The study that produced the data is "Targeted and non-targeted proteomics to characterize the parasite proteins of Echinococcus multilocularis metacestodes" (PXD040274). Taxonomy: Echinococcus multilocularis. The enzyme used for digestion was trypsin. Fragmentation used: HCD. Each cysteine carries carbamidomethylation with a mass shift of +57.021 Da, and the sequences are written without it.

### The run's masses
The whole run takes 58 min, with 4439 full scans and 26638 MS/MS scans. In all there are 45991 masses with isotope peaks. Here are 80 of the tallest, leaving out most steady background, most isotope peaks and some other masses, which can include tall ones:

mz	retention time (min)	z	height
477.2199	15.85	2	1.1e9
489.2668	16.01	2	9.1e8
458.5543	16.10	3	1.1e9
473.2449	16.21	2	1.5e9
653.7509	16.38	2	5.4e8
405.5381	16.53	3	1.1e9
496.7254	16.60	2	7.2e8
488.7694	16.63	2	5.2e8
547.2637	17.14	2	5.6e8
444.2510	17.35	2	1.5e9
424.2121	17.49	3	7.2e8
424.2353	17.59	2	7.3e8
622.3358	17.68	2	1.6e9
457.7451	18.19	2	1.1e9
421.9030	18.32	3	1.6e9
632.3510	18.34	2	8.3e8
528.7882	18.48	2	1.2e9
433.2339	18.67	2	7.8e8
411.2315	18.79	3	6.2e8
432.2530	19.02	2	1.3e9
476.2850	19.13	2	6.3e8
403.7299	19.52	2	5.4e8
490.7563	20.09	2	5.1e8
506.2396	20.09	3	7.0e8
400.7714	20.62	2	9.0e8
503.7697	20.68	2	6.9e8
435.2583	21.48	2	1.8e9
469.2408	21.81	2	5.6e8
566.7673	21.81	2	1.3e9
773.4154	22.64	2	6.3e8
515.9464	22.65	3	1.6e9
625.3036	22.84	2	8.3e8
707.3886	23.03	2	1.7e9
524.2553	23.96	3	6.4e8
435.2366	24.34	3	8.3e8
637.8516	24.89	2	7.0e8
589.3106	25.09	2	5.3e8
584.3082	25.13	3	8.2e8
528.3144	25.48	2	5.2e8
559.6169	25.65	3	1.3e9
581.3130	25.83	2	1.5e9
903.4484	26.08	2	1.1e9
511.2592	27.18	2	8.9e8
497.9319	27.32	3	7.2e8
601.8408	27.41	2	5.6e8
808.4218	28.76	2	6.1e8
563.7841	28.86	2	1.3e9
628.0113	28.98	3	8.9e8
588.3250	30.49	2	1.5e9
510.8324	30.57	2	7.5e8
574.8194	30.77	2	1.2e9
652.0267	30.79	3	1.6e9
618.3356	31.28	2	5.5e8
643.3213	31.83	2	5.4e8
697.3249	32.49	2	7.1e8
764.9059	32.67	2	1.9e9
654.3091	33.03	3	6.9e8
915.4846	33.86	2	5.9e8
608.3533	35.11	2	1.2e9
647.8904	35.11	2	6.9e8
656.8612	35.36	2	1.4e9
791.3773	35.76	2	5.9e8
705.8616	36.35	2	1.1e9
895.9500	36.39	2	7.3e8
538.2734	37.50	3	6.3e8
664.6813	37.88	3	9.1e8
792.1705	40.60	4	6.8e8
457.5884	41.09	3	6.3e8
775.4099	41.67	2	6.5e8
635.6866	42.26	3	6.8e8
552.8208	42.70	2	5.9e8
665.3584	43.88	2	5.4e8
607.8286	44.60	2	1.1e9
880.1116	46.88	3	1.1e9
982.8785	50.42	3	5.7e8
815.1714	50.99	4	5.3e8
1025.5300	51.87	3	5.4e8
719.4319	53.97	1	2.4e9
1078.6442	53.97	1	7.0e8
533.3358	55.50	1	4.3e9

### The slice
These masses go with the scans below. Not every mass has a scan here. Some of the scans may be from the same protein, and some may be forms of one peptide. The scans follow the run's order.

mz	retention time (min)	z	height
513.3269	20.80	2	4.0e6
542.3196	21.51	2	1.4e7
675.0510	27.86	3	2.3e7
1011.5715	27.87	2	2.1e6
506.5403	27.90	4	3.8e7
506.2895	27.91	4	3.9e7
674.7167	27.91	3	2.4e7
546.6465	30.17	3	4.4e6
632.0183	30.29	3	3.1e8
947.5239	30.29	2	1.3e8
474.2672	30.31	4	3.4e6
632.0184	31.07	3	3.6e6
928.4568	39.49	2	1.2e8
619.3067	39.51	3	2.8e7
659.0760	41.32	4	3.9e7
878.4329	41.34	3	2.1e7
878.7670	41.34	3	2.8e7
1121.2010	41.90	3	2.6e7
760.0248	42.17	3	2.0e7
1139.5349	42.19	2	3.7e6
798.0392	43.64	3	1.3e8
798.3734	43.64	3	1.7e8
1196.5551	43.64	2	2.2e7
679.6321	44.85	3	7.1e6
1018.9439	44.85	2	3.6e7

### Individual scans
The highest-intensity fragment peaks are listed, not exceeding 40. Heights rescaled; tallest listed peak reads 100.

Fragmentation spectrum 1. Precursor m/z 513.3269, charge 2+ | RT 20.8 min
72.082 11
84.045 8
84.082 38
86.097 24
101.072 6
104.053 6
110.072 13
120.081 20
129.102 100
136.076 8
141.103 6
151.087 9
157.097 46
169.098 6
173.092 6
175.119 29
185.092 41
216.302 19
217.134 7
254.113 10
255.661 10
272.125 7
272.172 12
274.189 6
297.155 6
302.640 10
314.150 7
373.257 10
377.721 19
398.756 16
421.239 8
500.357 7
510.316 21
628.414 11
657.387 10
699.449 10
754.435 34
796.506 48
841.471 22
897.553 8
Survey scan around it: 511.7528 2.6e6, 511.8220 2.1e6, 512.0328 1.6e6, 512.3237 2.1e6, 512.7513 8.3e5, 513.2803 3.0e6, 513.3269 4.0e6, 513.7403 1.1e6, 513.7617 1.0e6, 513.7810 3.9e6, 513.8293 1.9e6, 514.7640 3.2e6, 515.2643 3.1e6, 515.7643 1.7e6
Fragment annotation: 175.12 -> y1+ +R, 500.36 -> y4+ +VLL, 628.41 -> y5+ +Q, 699.45 -> y6+ +A, 796.51 -> y7+ +P, 398.76 -> y7++, 897.55 -> y8+ +T, 297.16 -> internal PAQ, 72.08 -> V immonium, 84.05 -> Q-NH3 immonium, 84.08 -> K-NH3 immonium, 86.10 -> L/I immonium, 101.07 -> Q immonium
Top candidate: KTPAQVLLR (confidence 99%)
Protein: Aldo keto reductase family 1 member B4 (EmuJ_000156400, A0A087VZW9)
Looks chimeric with: SPSPFHVVR (2+, m/z 513.28): 185.09 -> b2+, 272.13 -> b3+, 274.19 -> y2+, 373.26 -> y3+, 510.32 -> y4+, 657.39 -> y5+, 754.44 -> y6+, 841.47 -> y7+

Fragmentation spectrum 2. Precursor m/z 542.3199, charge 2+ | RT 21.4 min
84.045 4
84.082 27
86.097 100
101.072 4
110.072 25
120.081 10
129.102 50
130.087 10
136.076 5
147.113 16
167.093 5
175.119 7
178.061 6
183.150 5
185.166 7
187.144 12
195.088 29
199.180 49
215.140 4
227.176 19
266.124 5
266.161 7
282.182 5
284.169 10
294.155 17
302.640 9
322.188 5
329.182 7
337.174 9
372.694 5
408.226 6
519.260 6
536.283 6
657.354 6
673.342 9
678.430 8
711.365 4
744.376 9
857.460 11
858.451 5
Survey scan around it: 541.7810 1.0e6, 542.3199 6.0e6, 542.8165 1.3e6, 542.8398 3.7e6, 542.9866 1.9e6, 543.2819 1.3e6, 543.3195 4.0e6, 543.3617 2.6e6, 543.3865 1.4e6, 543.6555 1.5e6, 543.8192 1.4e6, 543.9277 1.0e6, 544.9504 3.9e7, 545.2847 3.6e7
Fragment annotation: 147.11 -> y1+ +K, 408.23 -> y3+ +NF, 536.28 -> y4+ +Q, 673.34 -> y5+ +H, 337.17 -> y5++, 744.38 -> y6+ +A, 372.69 -> y6++, 857.46 -> y7+ +L, 227.18 -> b2+ +LI, 129.10 -> y1-H2O+, 130.09 -> y1-NH3+, 519.26 -> y4-NH3+, 199.18 -> a2+, 266.12 -> internal HQ, 322.19 -> internal LAH, 84.05 -> Q-NH3 immonium, 84.08 -> K-NH3 immonium, 86.10 -> L/I immonium, 101.07 -> Q immonium, 110.07 -> H immonium, 120.08 -> F immonium
Top candidate: LILAHQNFK (confidence 99%)
Protein: Glutathione S transferase (EmuJ_000685900, A0A068Y7Y4)

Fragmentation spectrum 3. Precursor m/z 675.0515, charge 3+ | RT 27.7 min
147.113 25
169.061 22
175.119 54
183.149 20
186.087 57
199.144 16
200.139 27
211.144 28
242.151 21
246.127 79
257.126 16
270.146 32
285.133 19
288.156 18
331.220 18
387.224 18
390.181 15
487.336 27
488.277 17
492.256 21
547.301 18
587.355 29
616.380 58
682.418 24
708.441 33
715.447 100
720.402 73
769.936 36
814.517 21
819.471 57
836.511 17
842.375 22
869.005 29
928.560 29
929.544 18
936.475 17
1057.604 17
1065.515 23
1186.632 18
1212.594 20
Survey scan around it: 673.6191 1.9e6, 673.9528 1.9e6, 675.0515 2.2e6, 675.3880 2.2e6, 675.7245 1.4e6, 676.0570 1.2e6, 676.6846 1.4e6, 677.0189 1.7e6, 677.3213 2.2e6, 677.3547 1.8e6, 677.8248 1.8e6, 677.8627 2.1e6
Fragment annotation: 147.11 -> y1+ +K, 487.34 -> y4+ +IAR, 616.38 -> y5+ +E, 715.45 -> y6+ +V, 814.52 -> y7+ +V, 928.56 -> y8+ +N, 1057.60 -> y9+ +E, 819.47 -> y14++, 186.09 -> b2+ +GQ, 257.13 -> b3+ +A, 708.44 -> b7+, 169.06 -> b2-NH3+, 183.15 -> internal PL-CO, 199.14 -> internal VV, 200.14 -> internal AK, 211.14 -> internal PL, 242.15 -> internal LQ
Top candidate: GQAKPLLQEENVVEIARK with an M+1 precursor (confidence 99%)
Protein: Aldo keto reductase family 1 member B4 (EmuJ_000156400, A0A087VZW9)

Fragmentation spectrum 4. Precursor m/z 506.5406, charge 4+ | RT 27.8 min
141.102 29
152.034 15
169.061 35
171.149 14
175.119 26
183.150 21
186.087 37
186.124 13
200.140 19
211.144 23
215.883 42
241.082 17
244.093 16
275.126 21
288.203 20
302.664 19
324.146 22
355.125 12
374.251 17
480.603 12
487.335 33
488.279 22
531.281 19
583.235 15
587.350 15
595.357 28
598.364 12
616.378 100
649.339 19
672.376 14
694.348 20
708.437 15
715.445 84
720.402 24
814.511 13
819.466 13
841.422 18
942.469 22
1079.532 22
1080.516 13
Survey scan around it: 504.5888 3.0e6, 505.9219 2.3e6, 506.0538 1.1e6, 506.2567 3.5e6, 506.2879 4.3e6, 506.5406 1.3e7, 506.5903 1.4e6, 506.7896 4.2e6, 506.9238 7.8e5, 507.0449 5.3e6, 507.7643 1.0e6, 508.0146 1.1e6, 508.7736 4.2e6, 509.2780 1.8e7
Fragment annotation: 374.25 -> y3+ +ARK, 487.34 -> y4+ +I, 616.38 -> y5+ +E, 715.45 -> y6+ +V, 814.51 -> y7+ +V, 819.47 -> y14++, 186.09 -> b2+ +GQ, 595.36 -> b6+, 708.44 -> b7+ +L, 598.36 -> y5-H2O+, 649.34 -> y11-NH3++, 169.06 -> b2-NH3+, 183.15 -> internal PL-CO, 200.14 -> internal AK, 211.14 -> internal PL, 244.09 -> internal EN
Top candidate: GQAKPLLQEENVVEIARK with an M+1 precursor (confidence 99%)
Protein: Aldo keto reductase family 1 member B4 (EmuJ_000156400, A0A087VZW9)

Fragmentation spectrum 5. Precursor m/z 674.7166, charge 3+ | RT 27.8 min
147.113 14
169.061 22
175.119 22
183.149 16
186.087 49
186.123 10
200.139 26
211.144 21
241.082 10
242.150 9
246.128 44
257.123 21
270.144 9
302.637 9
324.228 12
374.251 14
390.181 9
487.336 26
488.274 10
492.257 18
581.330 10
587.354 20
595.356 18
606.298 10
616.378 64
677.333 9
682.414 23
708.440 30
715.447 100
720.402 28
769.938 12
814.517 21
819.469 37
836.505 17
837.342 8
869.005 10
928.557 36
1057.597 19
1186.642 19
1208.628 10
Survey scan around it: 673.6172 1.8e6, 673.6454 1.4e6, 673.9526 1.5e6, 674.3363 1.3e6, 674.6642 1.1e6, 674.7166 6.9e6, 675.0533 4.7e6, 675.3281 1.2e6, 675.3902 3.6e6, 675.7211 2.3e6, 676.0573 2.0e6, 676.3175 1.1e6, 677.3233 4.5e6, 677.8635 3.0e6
Fragment annotation: 147.11 -> y1+ +K, 374.25 -> y3+ +AR, 487.34 -> y4+ +I, 616.38 -> y5+ +E, 715.45 -> y6+ +V, 814.52 -> y7+ +V, 928.56 -> y8+ +N, 1057.60 -> y9+ +E, 1186.64 -> y10+ +E, 819.47 -> y14++, 186.09 -> b2+ +GQ, 257.12 -> b3+ +A, 595.36 -> b6+ +KPL, 708.44 -> b7+ +L, 836.51 -> b8+ +Q, 1208.63 -> b11+ +EEN, 169.06 -> b2-NH3+, 183.15 -> internal PL-CO, 200.14 -> internal AK, 211.14 -> internal PL, 242.15 -> internal LQ, 324.23 -> internal PLL, 581.33 -> internal PLLQE
Top candidate: GQAKPLLQEENVVEIARK (confidence 99%)
Protein: Aldo keto reductase family 1 member B4 (EmuJ_000156400, A0A087VZW9)

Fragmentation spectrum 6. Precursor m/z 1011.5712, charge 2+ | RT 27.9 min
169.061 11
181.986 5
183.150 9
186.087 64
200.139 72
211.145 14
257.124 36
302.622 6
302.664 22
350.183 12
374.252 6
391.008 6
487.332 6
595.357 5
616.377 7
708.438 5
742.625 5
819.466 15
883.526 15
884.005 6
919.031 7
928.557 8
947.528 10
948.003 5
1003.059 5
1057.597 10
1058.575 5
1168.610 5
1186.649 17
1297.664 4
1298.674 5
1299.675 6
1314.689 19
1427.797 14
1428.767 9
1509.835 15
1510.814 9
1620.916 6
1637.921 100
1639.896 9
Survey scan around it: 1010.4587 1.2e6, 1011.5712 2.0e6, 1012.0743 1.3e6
The same neutral mass as scan 5, at another charge and at about the same time. Shared peaks include scan 5's b7+, y3+, y4+, y5+, y8+, y9+, y10+ and y14++.
Fragment annotation: 374.25 -> y3+ +ARK, 487.33 -> y4+ +I, 616.38 -> y5+ +E, 928.56 -> y8+ +NVV, 1057.60 -> y9+ +E, 1186.65 -> y10+ +E, 1314.69 -> y11+ +Q, 1427.80 -> y12+ +L, 1637.92 -> y14+ +PL, 819.47 -> y14++, 919.03 -> y16++ +AK, 186.09 -> b2+ +GQ, 257.12 -> b3+ +A, 595.36 -> b6+ +KPL, 708.44 -> b7+ +L, 1297.66 -> y11-NH3+, 169.06 -> b2-NH3+, 947.53 -> b9-H2O+, 1003.06 -> p-NH3++, 183.15 -> internal PL-CO, 200.14 -> internal AK, 211.15 -> internal PL, 1298.67 -> y11-NH3+ isotope, 1299.68 -> y11-NH3+ 2nd isotope
Top candidate: GQAKPLLQEENVVEIARK (confidence 99%)
Protein: Aldo keto reductase family 1 member B4 (EmuJ_000156400, A0A087VZW9)

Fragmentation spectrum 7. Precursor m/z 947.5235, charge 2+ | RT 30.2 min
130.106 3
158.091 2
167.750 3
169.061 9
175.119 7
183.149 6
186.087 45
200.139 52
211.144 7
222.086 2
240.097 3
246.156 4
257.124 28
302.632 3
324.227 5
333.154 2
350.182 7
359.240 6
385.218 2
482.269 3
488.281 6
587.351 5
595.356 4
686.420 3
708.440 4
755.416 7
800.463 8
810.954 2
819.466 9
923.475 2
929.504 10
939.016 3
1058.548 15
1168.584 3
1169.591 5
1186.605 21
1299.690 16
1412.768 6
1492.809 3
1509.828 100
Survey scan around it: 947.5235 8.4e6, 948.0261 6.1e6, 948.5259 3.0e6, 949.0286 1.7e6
Against scan 6, this peptide measures about 128.10 Da lighter. The peaks in common include scan 6's b2+, b3+, b6+ and b7+. Moved by the same mass: that scan's y3+ to 246.16 (y2+ here), y4+ to 359.24 (y3+ here), y5+ to 488.28 (y4+ here), y8+ to 800.46 (y7+ here), y9+ to 929.50 (y8+ here).
Fragment annotation: 175.12 -> y1+ +R, 246.16 -> y2+ +A, 359.24 -> y3+ +I, 488.28 -> y4+ +E, 587.35 -> y5+ +V, 686.42 -> y6+ +V, 800.46 -> y7+ +N, 929.50 -> y8+ +E, 1058.55 -> y9+ +E, 1186.61 -> y10+ +Q, 1299.69 -> y11+ +L, 1412.77 -> y12+ +L, 1509.83 -> y13+ +P, 755.42 -> y13++, 819.47 -> y14++ +K, 186.09 -> b2+ +GQ, 257.12 -> b3+ +A, 385.22 -> b4+ +K, 482.27 -> b5+ +P, 595.36 -> b6+ +L, 708.44 -> b7+ +L, 1492.81 -> y13-NH3+, 810.95 -> y14-NH3++, 169.06 -> b2-NH3+, 240.10 -> b3-NH3+, 158.09 -> a2+, 939.02 -> p-NH3++, 183.15 -> internal PL-CO, 200.14 -> internal AK, 211.14 -> internal PL, 324.23 -> internal PLL
Top candidate: GQAKPLLQEENVVEIAR (confidence 99%)
Protein: Aldo keto reductase family 1 member B4 (EmuJ_000156400, A0A087VZW9)

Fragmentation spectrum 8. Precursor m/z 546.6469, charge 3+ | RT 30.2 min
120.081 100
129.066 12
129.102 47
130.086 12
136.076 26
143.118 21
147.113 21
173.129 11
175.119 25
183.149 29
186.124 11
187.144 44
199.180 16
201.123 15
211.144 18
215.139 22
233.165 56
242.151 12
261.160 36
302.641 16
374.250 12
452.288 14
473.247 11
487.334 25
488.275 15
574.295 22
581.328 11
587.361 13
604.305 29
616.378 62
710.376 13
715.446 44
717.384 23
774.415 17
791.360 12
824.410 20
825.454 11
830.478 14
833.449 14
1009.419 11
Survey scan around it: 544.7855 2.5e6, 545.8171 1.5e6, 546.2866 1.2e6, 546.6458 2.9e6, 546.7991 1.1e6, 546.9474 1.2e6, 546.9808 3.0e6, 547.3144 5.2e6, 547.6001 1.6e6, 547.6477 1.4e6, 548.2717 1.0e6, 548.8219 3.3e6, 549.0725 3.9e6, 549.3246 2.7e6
Relative to scan 6, this peptide measures about 384.21 Da lighter. Recurring here: scan 6's y3+, y4+ and y5+. Moved by the same mass: that scan's b6+ to 211.14 (b2+ here).
Fragment annotation: 147.11 -> y1+ +K, 374.25 -> y3+ +AR, 487.33 -> y4+ +I, 616.38 -> y5+ +E, 715.45 -> y6+ +V, 211.14 -> b2+ +PL, 452.29 -> b4+ +LQ, 581.33 -> b5+ +E, 710.38 -> b6+ +E, 824.41 -> b7+ +N, 129.10 -> y1-H2O+, 130.09 -> y1-NH3+, 183.15 -> a2+
Top candidate: PLLQEENVVEIARK (confidence 99%)
Protein: Aldo keto reductase family 1 member B4 (EmuJ_000156400, A0A087VZW9)

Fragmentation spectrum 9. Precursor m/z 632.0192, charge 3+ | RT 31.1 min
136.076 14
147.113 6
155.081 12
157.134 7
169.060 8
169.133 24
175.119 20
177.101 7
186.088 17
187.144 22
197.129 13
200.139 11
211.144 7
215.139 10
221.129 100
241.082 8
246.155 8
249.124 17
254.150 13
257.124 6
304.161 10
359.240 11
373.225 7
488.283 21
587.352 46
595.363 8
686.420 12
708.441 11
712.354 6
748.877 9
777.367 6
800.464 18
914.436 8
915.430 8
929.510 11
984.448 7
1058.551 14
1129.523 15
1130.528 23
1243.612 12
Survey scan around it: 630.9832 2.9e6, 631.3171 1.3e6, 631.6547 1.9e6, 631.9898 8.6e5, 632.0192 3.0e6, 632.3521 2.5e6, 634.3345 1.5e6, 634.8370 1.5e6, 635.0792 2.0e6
Same neutral mass as scan 7, in a different charge state. Recurring here: scan 7's y2+, y3+, y4+, y5+, y6+, y7+, y8+ and y9+.
Fragment annotation: 175.12 -> y1+ +R, 246.16 -> y2+ +A, 359.24 -> y3+ +I, 488.28 -> y4+ +E, 587.35 -> y5+ +V, 686.42 -> y6+ +V, 800.46 -> y7+ +N, 929.51 -> y8+ +E, 1058.55 -> y9+ +E, 186.09 -> b2+ +GQ, 257.12 -> b3+ +A, 595.36 -> b6+ +KPL, 708.44 -> b7+ +L, 169.06 -> b2-NH3+
Top candidate: GQAKPLLQEENVVEIAR (confidence 99%)
Protein: Aldo keto reductase family 1 member B4 (EmuJ_000156400, A0A087VZW9)

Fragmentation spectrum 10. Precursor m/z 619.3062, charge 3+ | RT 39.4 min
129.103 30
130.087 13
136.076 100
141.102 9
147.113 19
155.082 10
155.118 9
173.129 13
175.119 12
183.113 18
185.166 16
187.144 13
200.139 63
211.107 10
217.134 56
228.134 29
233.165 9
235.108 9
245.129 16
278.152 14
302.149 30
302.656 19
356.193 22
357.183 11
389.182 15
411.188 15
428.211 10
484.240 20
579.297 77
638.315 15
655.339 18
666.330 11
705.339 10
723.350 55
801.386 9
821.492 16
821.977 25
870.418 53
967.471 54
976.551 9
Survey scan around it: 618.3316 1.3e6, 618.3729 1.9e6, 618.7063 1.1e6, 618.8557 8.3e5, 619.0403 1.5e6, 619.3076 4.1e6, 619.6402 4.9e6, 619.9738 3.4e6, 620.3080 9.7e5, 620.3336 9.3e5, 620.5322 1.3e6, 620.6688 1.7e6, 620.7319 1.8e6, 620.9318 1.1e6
Fragment annotation: 147.11 -> y1+ +K, 278.15 -> y2+ +M, 579.30 -> y5+ +PGF, 666.33 -> y6+ +S, 723.35 -> y7+ +G, 870.42 -> y8+ +F, 967.47 -> y9+ +P, 484.24 -> y9++, 228.13 -> b2+ +NI, 356.19 -> b3+ +Q, 655.34 -> b6+ +VEA, 129.10 -> y1-H2O+, 130.09 -> y1-NH3+, 705.34 -> y7-H2O+, 211.11 -> b2-NH3+, 638.32 -> b6-NH3+, 801.39 -> b7-NH3+, 200.14 -> a2+, 155.08 -> internal PG, 217.13 -> internal PF-CO, 235.11 -> internal AY, 245.13 -> internal PF, 302.15 -> internal PFG, 389.18 -> internal PFGS, 428.21 -> internal QVEA, 136.08 -> Y immonium
Top candidate: NIQVEAYAPFGSPGFMK (confidence 99%)
Protein: Aldo keto reductase family 1 member B4 (EmuJ_000156400, A0A087VZW9)

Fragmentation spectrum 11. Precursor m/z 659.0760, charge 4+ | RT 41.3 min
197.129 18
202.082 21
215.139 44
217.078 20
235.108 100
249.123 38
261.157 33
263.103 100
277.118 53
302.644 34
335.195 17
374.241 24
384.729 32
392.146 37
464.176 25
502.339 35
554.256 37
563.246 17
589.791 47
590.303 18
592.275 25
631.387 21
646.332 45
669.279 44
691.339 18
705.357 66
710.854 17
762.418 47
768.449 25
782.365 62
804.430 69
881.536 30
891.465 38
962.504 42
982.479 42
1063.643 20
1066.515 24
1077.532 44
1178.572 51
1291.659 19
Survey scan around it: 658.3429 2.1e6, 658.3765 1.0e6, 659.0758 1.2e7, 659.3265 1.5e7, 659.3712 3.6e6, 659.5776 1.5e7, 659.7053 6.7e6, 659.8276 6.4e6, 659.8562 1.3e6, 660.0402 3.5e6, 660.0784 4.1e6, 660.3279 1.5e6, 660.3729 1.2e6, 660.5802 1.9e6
Fragment annotation: 261.16 -> y2+ +NK, 374.24 -> y3+ +L, 502.34 -> y4+ +K, 631.39 -> y5+ +E, 762.42 -> y6+ +M, 891.47 -> y7+ +E, 962.50 -> y8+ +A, 1077.53 -> y9+ +D, 1178.57 -> y10+ +T, 589.79 -> y10++, 1291.66 -> y11+ +L, 646.33 -> y11++, 710.85 -> y12++ +E, 705.36 -> b6+, 804.43 -> b7+ +V, 1066.52 -> b9+ +FD, 197.13 -> internal LT-H2O, 202.08 -> internal SN, 215.14 -> internal LT, 235.11 -> internal FD-CO, 249.12 -> internal FE-CO, 263.10 -> internal FD, 277.12 -> internal FE, 392.15 -> internal DFE, 464.18 -> internal SNFD
Top candidate: IKSNFDVFDFELTDAEMEKLNK (confidence 99%)
Protein: Aldo keto reductase family 1 member B4 (EmuJ_000156400, A0A087VZW9)
Looks chimeric with: VHVHPVVLLSIIDSYER (3+, m/z 659.37): 554.26 -> y4+, 768.45 -> b7+, 782.37 -> y6+, 881.54 -> b8+

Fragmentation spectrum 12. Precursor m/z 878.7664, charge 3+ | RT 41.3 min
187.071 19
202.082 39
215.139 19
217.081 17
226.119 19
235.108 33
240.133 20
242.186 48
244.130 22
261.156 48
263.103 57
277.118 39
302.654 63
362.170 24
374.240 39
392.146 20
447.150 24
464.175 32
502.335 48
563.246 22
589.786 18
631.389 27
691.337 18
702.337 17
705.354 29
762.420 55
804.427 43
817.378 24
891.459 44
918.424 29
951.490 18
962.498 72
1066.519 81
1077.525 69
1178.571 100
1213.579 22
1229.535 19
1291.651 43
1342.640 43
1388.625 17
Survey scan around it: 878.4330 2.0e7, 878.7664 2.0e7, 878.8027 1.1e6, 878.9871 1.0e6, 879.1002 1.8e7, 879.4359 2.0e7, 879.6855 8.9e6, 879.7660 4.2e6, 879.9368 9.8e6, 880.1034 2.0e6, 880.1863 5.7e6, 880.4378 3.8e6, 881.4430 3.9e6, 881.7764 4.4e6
Fragment annotation: 261.16 -> y2+ +NK, 374.24 -> y3+ +L, 502.34 -> y4+ +K, 762.42 -> y6+ +ME, 891.46 -> y7+ +E, 962.50 -> y8+ +A, 1077.53 -> y9+ +D, 1178.57 -> y10+ +T, 589.79 -> y10++, 1291.65 -> y11+ +L, 242.19 -> b2+ +IK, 705.35 -> b6+, 804.43 -> b7+ +V, 951.49 -> b8+ +F, 1066.52 -> b9+ +D, 1213.58 -> b10+ +F, 1342.64 -> b11+ +E, 244.13 -> y2-NH3+, 702.34 -> y12-NH3++, 187.07 -> internal DA, 202.08 -> internal SN, 215.14 -> internal LT, 217.08 -> internal TD, 235.11 -> internal FD-CO, 263.10 -> internal FD, 277.12 -> internal FE, 362.17 -> internal FDV, 392.15 -> internal DFE, 464.18 -> internal SNFD
Top candidate: IKSNFDVFDFELTDAEMEKLNK with an M+1 precursor (confidence 99%)
Protein: Aldo keto reductase family 1 member B4 (EmuJ_000156400, A0A087VZW9)

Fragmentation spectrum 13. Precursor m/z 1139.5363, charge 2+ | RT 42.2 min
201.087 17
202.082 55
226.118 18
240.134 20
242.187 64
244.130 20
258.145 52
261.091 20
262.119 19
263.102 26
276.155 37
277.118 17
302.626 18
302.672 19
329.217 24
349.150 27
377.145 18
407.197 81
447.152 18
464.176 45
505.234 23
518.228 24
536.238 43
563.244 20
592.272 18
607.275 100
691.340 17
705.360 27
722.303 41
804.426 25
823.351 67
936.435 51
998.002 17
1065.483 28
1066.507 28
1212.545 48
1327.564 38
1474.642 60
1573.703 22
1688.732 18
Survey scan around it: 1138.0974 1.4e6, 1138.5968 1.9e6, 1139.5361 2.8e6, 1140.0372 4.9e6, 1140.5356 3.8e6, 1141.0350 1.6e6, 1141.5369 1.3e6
Compared with scan 11, this peptide measures about 355.22 Da lighter. The peaks in common include scan 11's b6+ and b7+. Moved by the same mass: scan 11's y6+ to 407.20 (y3+ here), y7+ to 536.24 (y4+ here), y8+ to 607.28 (y5+ here), y9+ to 722.30 (y6+ here), y10+ to 823.35 (y7+ here).
Fragment annotation: 276.16 -> y2+ +EK, 407.20 -> y3+ +M, 536.24 -> y4+ +E, 607.28 -> y5+ +A, 722.30 -> y6+ +D, 823.35 -> y7+ +T, 936.44 -> y8+ +L, 1065.48 -> y9+ +E, 1212.55 -> y10+ +F, 1327.56 -> y11+ +D, 1474.64 -> y12+ +F, 1573.70 -> y13+ +V, 1688.73 -> y14+ +D, 242.19 -> b2+ +IK, 329.22 -> b3+ +S, 705.36 -> b6+ +NFD, 804.43 -> b7+ +V, 258.15 -> y2-H2O+, 518.23 -> y4-H2O+, 201.09 -> internal AE, 202.08 -> internal SN, 261.09 -> internal EM, 262.12 -> internal NF, 263.10 -> internal FD, 277.12 -> internal FE, 349.15 -> internal SNF, 377.15 -> internal NFD, 447.15 -> internal DAEM, 464.18 -> internal SNFD
Top candidate: IKSNFDVFDFELTDAEMEK (confidence 99%)
Protein: Aldo keto reductase family 1 member B4 (EmuJ_000156400, A0A087VZW9)

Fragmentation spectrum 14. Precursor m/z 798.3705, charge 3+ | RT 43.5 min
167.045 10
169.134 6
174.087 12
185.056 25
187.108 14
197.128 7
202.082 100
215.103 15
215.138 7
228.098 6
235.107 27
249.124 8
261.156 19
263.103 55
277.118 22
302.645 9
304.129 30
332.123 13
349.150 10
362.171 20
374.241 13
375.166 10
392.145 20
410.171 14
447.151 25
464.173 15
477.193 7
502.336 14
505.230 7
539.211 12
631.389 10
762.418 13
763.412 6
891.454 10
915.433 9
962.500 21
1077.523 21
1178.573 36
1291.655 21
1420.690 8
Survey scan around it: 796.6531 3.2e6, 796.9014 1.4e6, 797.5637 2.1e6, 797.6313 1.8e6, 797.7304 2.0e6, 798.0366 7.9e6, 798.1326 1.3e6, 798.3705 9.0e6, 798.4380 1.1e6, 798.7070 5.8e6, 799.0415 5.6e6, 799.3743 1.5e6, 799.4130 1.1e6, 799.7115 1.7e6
Fragment annotation: 261.16 -> y2+ +NK, 374.24 -> y3+ +L, 502.34 -> y4+ +K, 762.42 -> y6+ +ME, 891.45 -> y7+ +E, 962.50 -> y8+ +A, 1077.52 -> y9+ +D, 1178.57 -> y10+ +T, 1291.66 -> y11+ +L, 1420.69 -> y12+ +E, 915.43 -> y15++ +FDF, 202.08 -> b2+ +SN, 349.15 -> b3+ +F, 464.17 -> b4+ +D, 185.06 -> b2-NH3+, 332.12 -> b3-NH3+, 447.15 -> b4-NH3+, 174.09 -> a2+, 187.11 -> internal DV-CO, 197.13 -> internal LT-H2O, 215.10 -> internal DV, 215.14 -> internal LT, 235.11 -> internal FD-CO, 249.12 -> internal FE-CO, 263.10 -> internal FD, 277.12 -> internal FE, 362.17 -> internal FDV, 392.15 -> internal DFE, 410.17 -> internal FDF, 505.23 -> internal DFEL, 539.21 -> internal FDFE
Top candidate: SNFDVFDFELTDAEMEKLNK with an M+1 precursor (confidence 99%)
Protein: Aldo keto reductase family 1 member B4 (EmuJ_000156400, A0A087VZW9)

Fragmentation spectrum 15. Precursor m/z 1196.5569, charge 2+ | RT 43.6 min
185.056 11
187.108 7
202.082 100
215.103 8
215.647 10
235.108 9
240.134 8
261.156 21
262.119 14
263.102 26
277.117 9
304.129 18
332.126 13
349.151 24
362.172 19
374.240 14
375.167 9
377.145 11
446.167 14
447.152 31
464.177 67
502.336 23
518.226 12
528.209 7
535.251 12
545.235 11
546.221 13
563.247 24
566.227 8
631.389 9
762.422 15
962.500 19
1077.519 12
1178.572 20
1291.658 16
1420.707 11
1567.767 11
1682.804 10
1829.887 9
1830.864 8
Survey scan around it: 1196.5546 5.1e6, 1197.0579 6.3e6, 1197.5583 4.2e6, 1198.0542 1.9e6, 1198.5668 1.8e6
Relative to scan 11, the neutral mass is about 241.18 Da lighter. Recurring here: that scan's y2+, y3+, y4+, y6+, y8+, y9+, y10+ and y11+. Shifted by that mass: that scan's b6+ to 464.18 (b4+ here), b7+ to 563.25 (b5+ here).
Fragment annotation: 261.16 -> y2+ +NK, 374.24 -> y3+ +L, 502.34 -> y4+ +K, 762.42 -> y6+ +ME, 962.50 -> y8+ +AE, 1077.52 -> y9+ +D, 1178.57 -> y10+ +T, 1291.66 -> y11+ +L, 1420.71 -> y12+ +E, 1567.77 -> y13+ +F, 1682.80 -> y14+ +D, 202.08 -> b2+ +SN, 349.15 -> b3+ +F, 464.18 -> b4+ +D, 563.25 -> b5+ +V, 185.06 -> b2-NH3+, 332.13 -> b3-NH3+, 446.17 -> b4-H2O+, 447.15 -> b4-NH3+, 545.24 -> b5-H2O+, 546.22 -> b5-NH3+, 535.25 -> a5+, 187.11 -> internal DV-CO, 215.10 -> internal DV, 235.11 -> internal FD-CO, 262.12 -> internal NF, 263.10 -> internal FD, 277.12 -> internal FE, 362.17 -> internal FDV, 377.15 -> internal NFD, 518.23 -> internal EMEK
Top candidate: SNFDVFDFELTDAEMEKLNK (confidence 99%)
Protein: Aldo keto reductase family 1 member B4 (EmuJ_000156400, A0A087VZW9)

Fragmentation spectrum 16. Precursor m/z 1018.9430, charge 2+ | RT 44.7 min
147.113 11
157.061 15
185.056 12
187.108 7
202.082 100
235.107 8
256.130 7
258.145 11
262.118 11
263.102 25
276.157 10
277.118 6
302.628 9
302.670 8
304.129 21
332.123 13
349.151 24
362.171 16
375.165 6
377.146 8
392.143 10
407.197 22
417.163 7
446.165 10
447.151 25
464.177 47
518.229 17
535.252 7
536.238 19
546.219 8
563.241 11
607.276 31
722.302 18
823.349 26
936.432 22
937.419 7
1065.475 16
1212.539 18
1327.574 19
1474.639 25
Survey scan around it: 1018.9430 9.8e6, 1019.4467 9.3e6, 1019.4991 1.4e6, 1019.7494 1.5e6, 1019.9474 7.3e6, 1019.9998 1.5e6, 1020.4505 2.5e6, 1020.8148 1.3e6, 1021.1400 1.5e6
Relative to scan 13, this peptide measures about 241.19 Da lighter. Recurring here: that scan's y5+, y6+, y7+, y8+, y9+, y10+, y11+ and y12+. Shifted by that mass: that scan's b6+ to 464.18 (b4+ here), b7+ to 563.24 (b5+ here).
Fragment annotation: 147.11 -> y1+ +K, 276.16 -> y2+ +E, 407.20 -> y3+ +M, 536.24 -> y4+ +E, 607.28 -> y5+ +A, 722.30 -> y6+ +D, 823.35 -> y7+ +T, 936.43 -> y8+ +L, 1065.48 -> y9+ +E, 1212.54 -> y10+ +F, 1327.57 -> y11+ +D, 1474.64 -> y12+ +F, 202.08 -> b2+ +SN, 349.15 -> b3+ +F, 464.18 -> b4+ +D, 563.24 -> b5+ +V, 258.15 -> y2-H2O+, 518.23 -> y4-H2O+, 185.06 -> b2-NH3+, 332.12 -> b3-NH3+, 446.17 -> b4-H2O+, 447.15 -> b4-NH3+, 546.22 -> b5-NH3+, 535.25 -> a5+, 235.11 -> internal FD-CO, 262.12 -> internal NF, 263.10 -> internal FD, 277.12 -> internal FE, 362.17 -> internal FDV, 377.15 -> internal NFD, 392.14 -> internal DFE, 417.16 -> internal TDAE
Top candidate: SNFDVFDFELTDAEMEK (confidence 99%)
Protein: Aldo keto reductase family 1 member B4 (EmuJ_000156400, A0A087VZW9)

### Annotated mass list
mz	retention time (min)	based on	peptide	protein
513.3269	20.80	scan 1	KTPAQVLLR	Aldo keto reductase family 1 member B4 (A0A087VZW9)
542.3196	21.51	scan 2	LILAHQNFK	Glutathione S transferase (A0A068Y7Y4)
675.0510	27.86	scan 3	GQAKPLLQEENVVEIARK with an M+1 precursor	Aldo keto reductase family 1 member B4 (A0A087VZW9)
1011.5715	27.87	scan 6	GQAKPLLQEENVVEIARK	Aldo keto reductase family 1 member B4 (A0A087VZW9)
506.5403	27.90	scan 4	GQAKPLLQEENVVEIARK with an M+1 precursor	Aldo keto reductase family 1 member B4 (A0A087VZW9)
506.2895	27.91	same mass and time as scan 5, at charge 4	GQAKPLLQEENVVEIARK	Aldo keto reductase family 1 member B4 (A0A087VZW9)
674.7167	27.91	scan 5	GQAKPLLQEENVVEIARK	Aldo keto reductase family 1 member B4 (A0A087VZW9)
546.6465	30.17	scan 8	PLLQEENVVEIARK	Aldo keto reductase family 1 member B4 (A0A087VZW9)
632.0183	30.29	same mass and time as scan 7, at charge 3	GQAKPLLQEENVVEIAR	Aldo keto reductase family 1 member B4 (A0A087VZW9)
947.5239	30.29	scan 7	GQAKPLLQEENVVEIAR	Aldo keto reductase family 1 member B4 (A0A087VZW9)
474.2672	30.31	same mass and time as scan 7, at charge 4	GQAKPLLQEENVVEIAR	Aldo keto reductase family 1 member B4 (A0A087VZW9)
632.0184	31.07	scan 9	GQAKPLLQEENVVEIAR	Aldo keto reductase family 1 member B4 (A0A087VZW9)
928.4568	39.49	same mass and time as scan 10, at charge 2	NIQVEAYAPFGSPGFMK	Aldo keto reductase family 1 member B4 (A0A087VZW9)
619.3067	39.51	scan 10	NIQVEAYAPFGSPGFMK	Aldo keto reductase family 1 member B4 (A0A087VZW9)
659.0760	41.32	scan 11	IKSNFDVFDFELTDAEMEKLNK	Aldo keto reductase family 1 member B4 (A0A087VZW9)
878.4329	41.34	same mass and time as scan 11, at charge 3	IKSNFDVFDFELTDAEMEKLNK	Aldo keto reductase family 1 member B4 (A0A087VZW9)
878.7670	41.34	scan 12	IKSNFDVFDFELTDAEMEKLNK with an M+1 precursor	Aldo keto reductase family 1 member B4 (A0A087VZW9)
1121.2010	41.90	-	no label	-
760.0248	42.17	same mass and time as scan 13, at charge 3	IKSNFDVFDFELTDAEMEK	Aldo keto reductase family 1 member B4 (A0A087VZW9)
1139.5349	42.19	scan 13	IKSNFDVFDFELTDAEMEK	Aldo keto reductase family 1 member B4 (A0A087VZW9)
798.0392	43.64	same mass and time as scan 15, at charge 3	SNFDVFDFELTDAEMEKLNK	Aldo keto reductase family 1 member B4 (A0A087VZW9)
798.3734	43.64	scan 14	SNFDVFDFELTDAEMEKLNK with an M+1 precursor	Aldo keto reductase family 1 member B4 (A0A087VZW9)
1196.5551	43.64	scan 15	SNFDVFDFELTDAEMEKLNK	Aldo keto reductase family 1 member B4 (A0A087VZW9)
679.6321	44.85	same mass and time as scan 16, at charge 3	SNFDVFDFELTDAEMEK	Aldo keto reductase family 1 member B4 (A0A087VZW9)
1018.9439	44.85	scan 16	SNFDVFDFELTDAEMEK	Aldo keto reductase family 1 member B4 (A0A087VZW9)

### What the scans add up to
- Scans 1, 3, 4, 5, 6, 7, 8, 9, 10, 11, 12, 13, 14, 15 and 16: 9 peptides of Aldo keto reductase family 1 member B4 (EmuJ_000156400, A0A087VZW9). These scans cover residues 233-267, 270-278 and 297-318 of its 376 residues.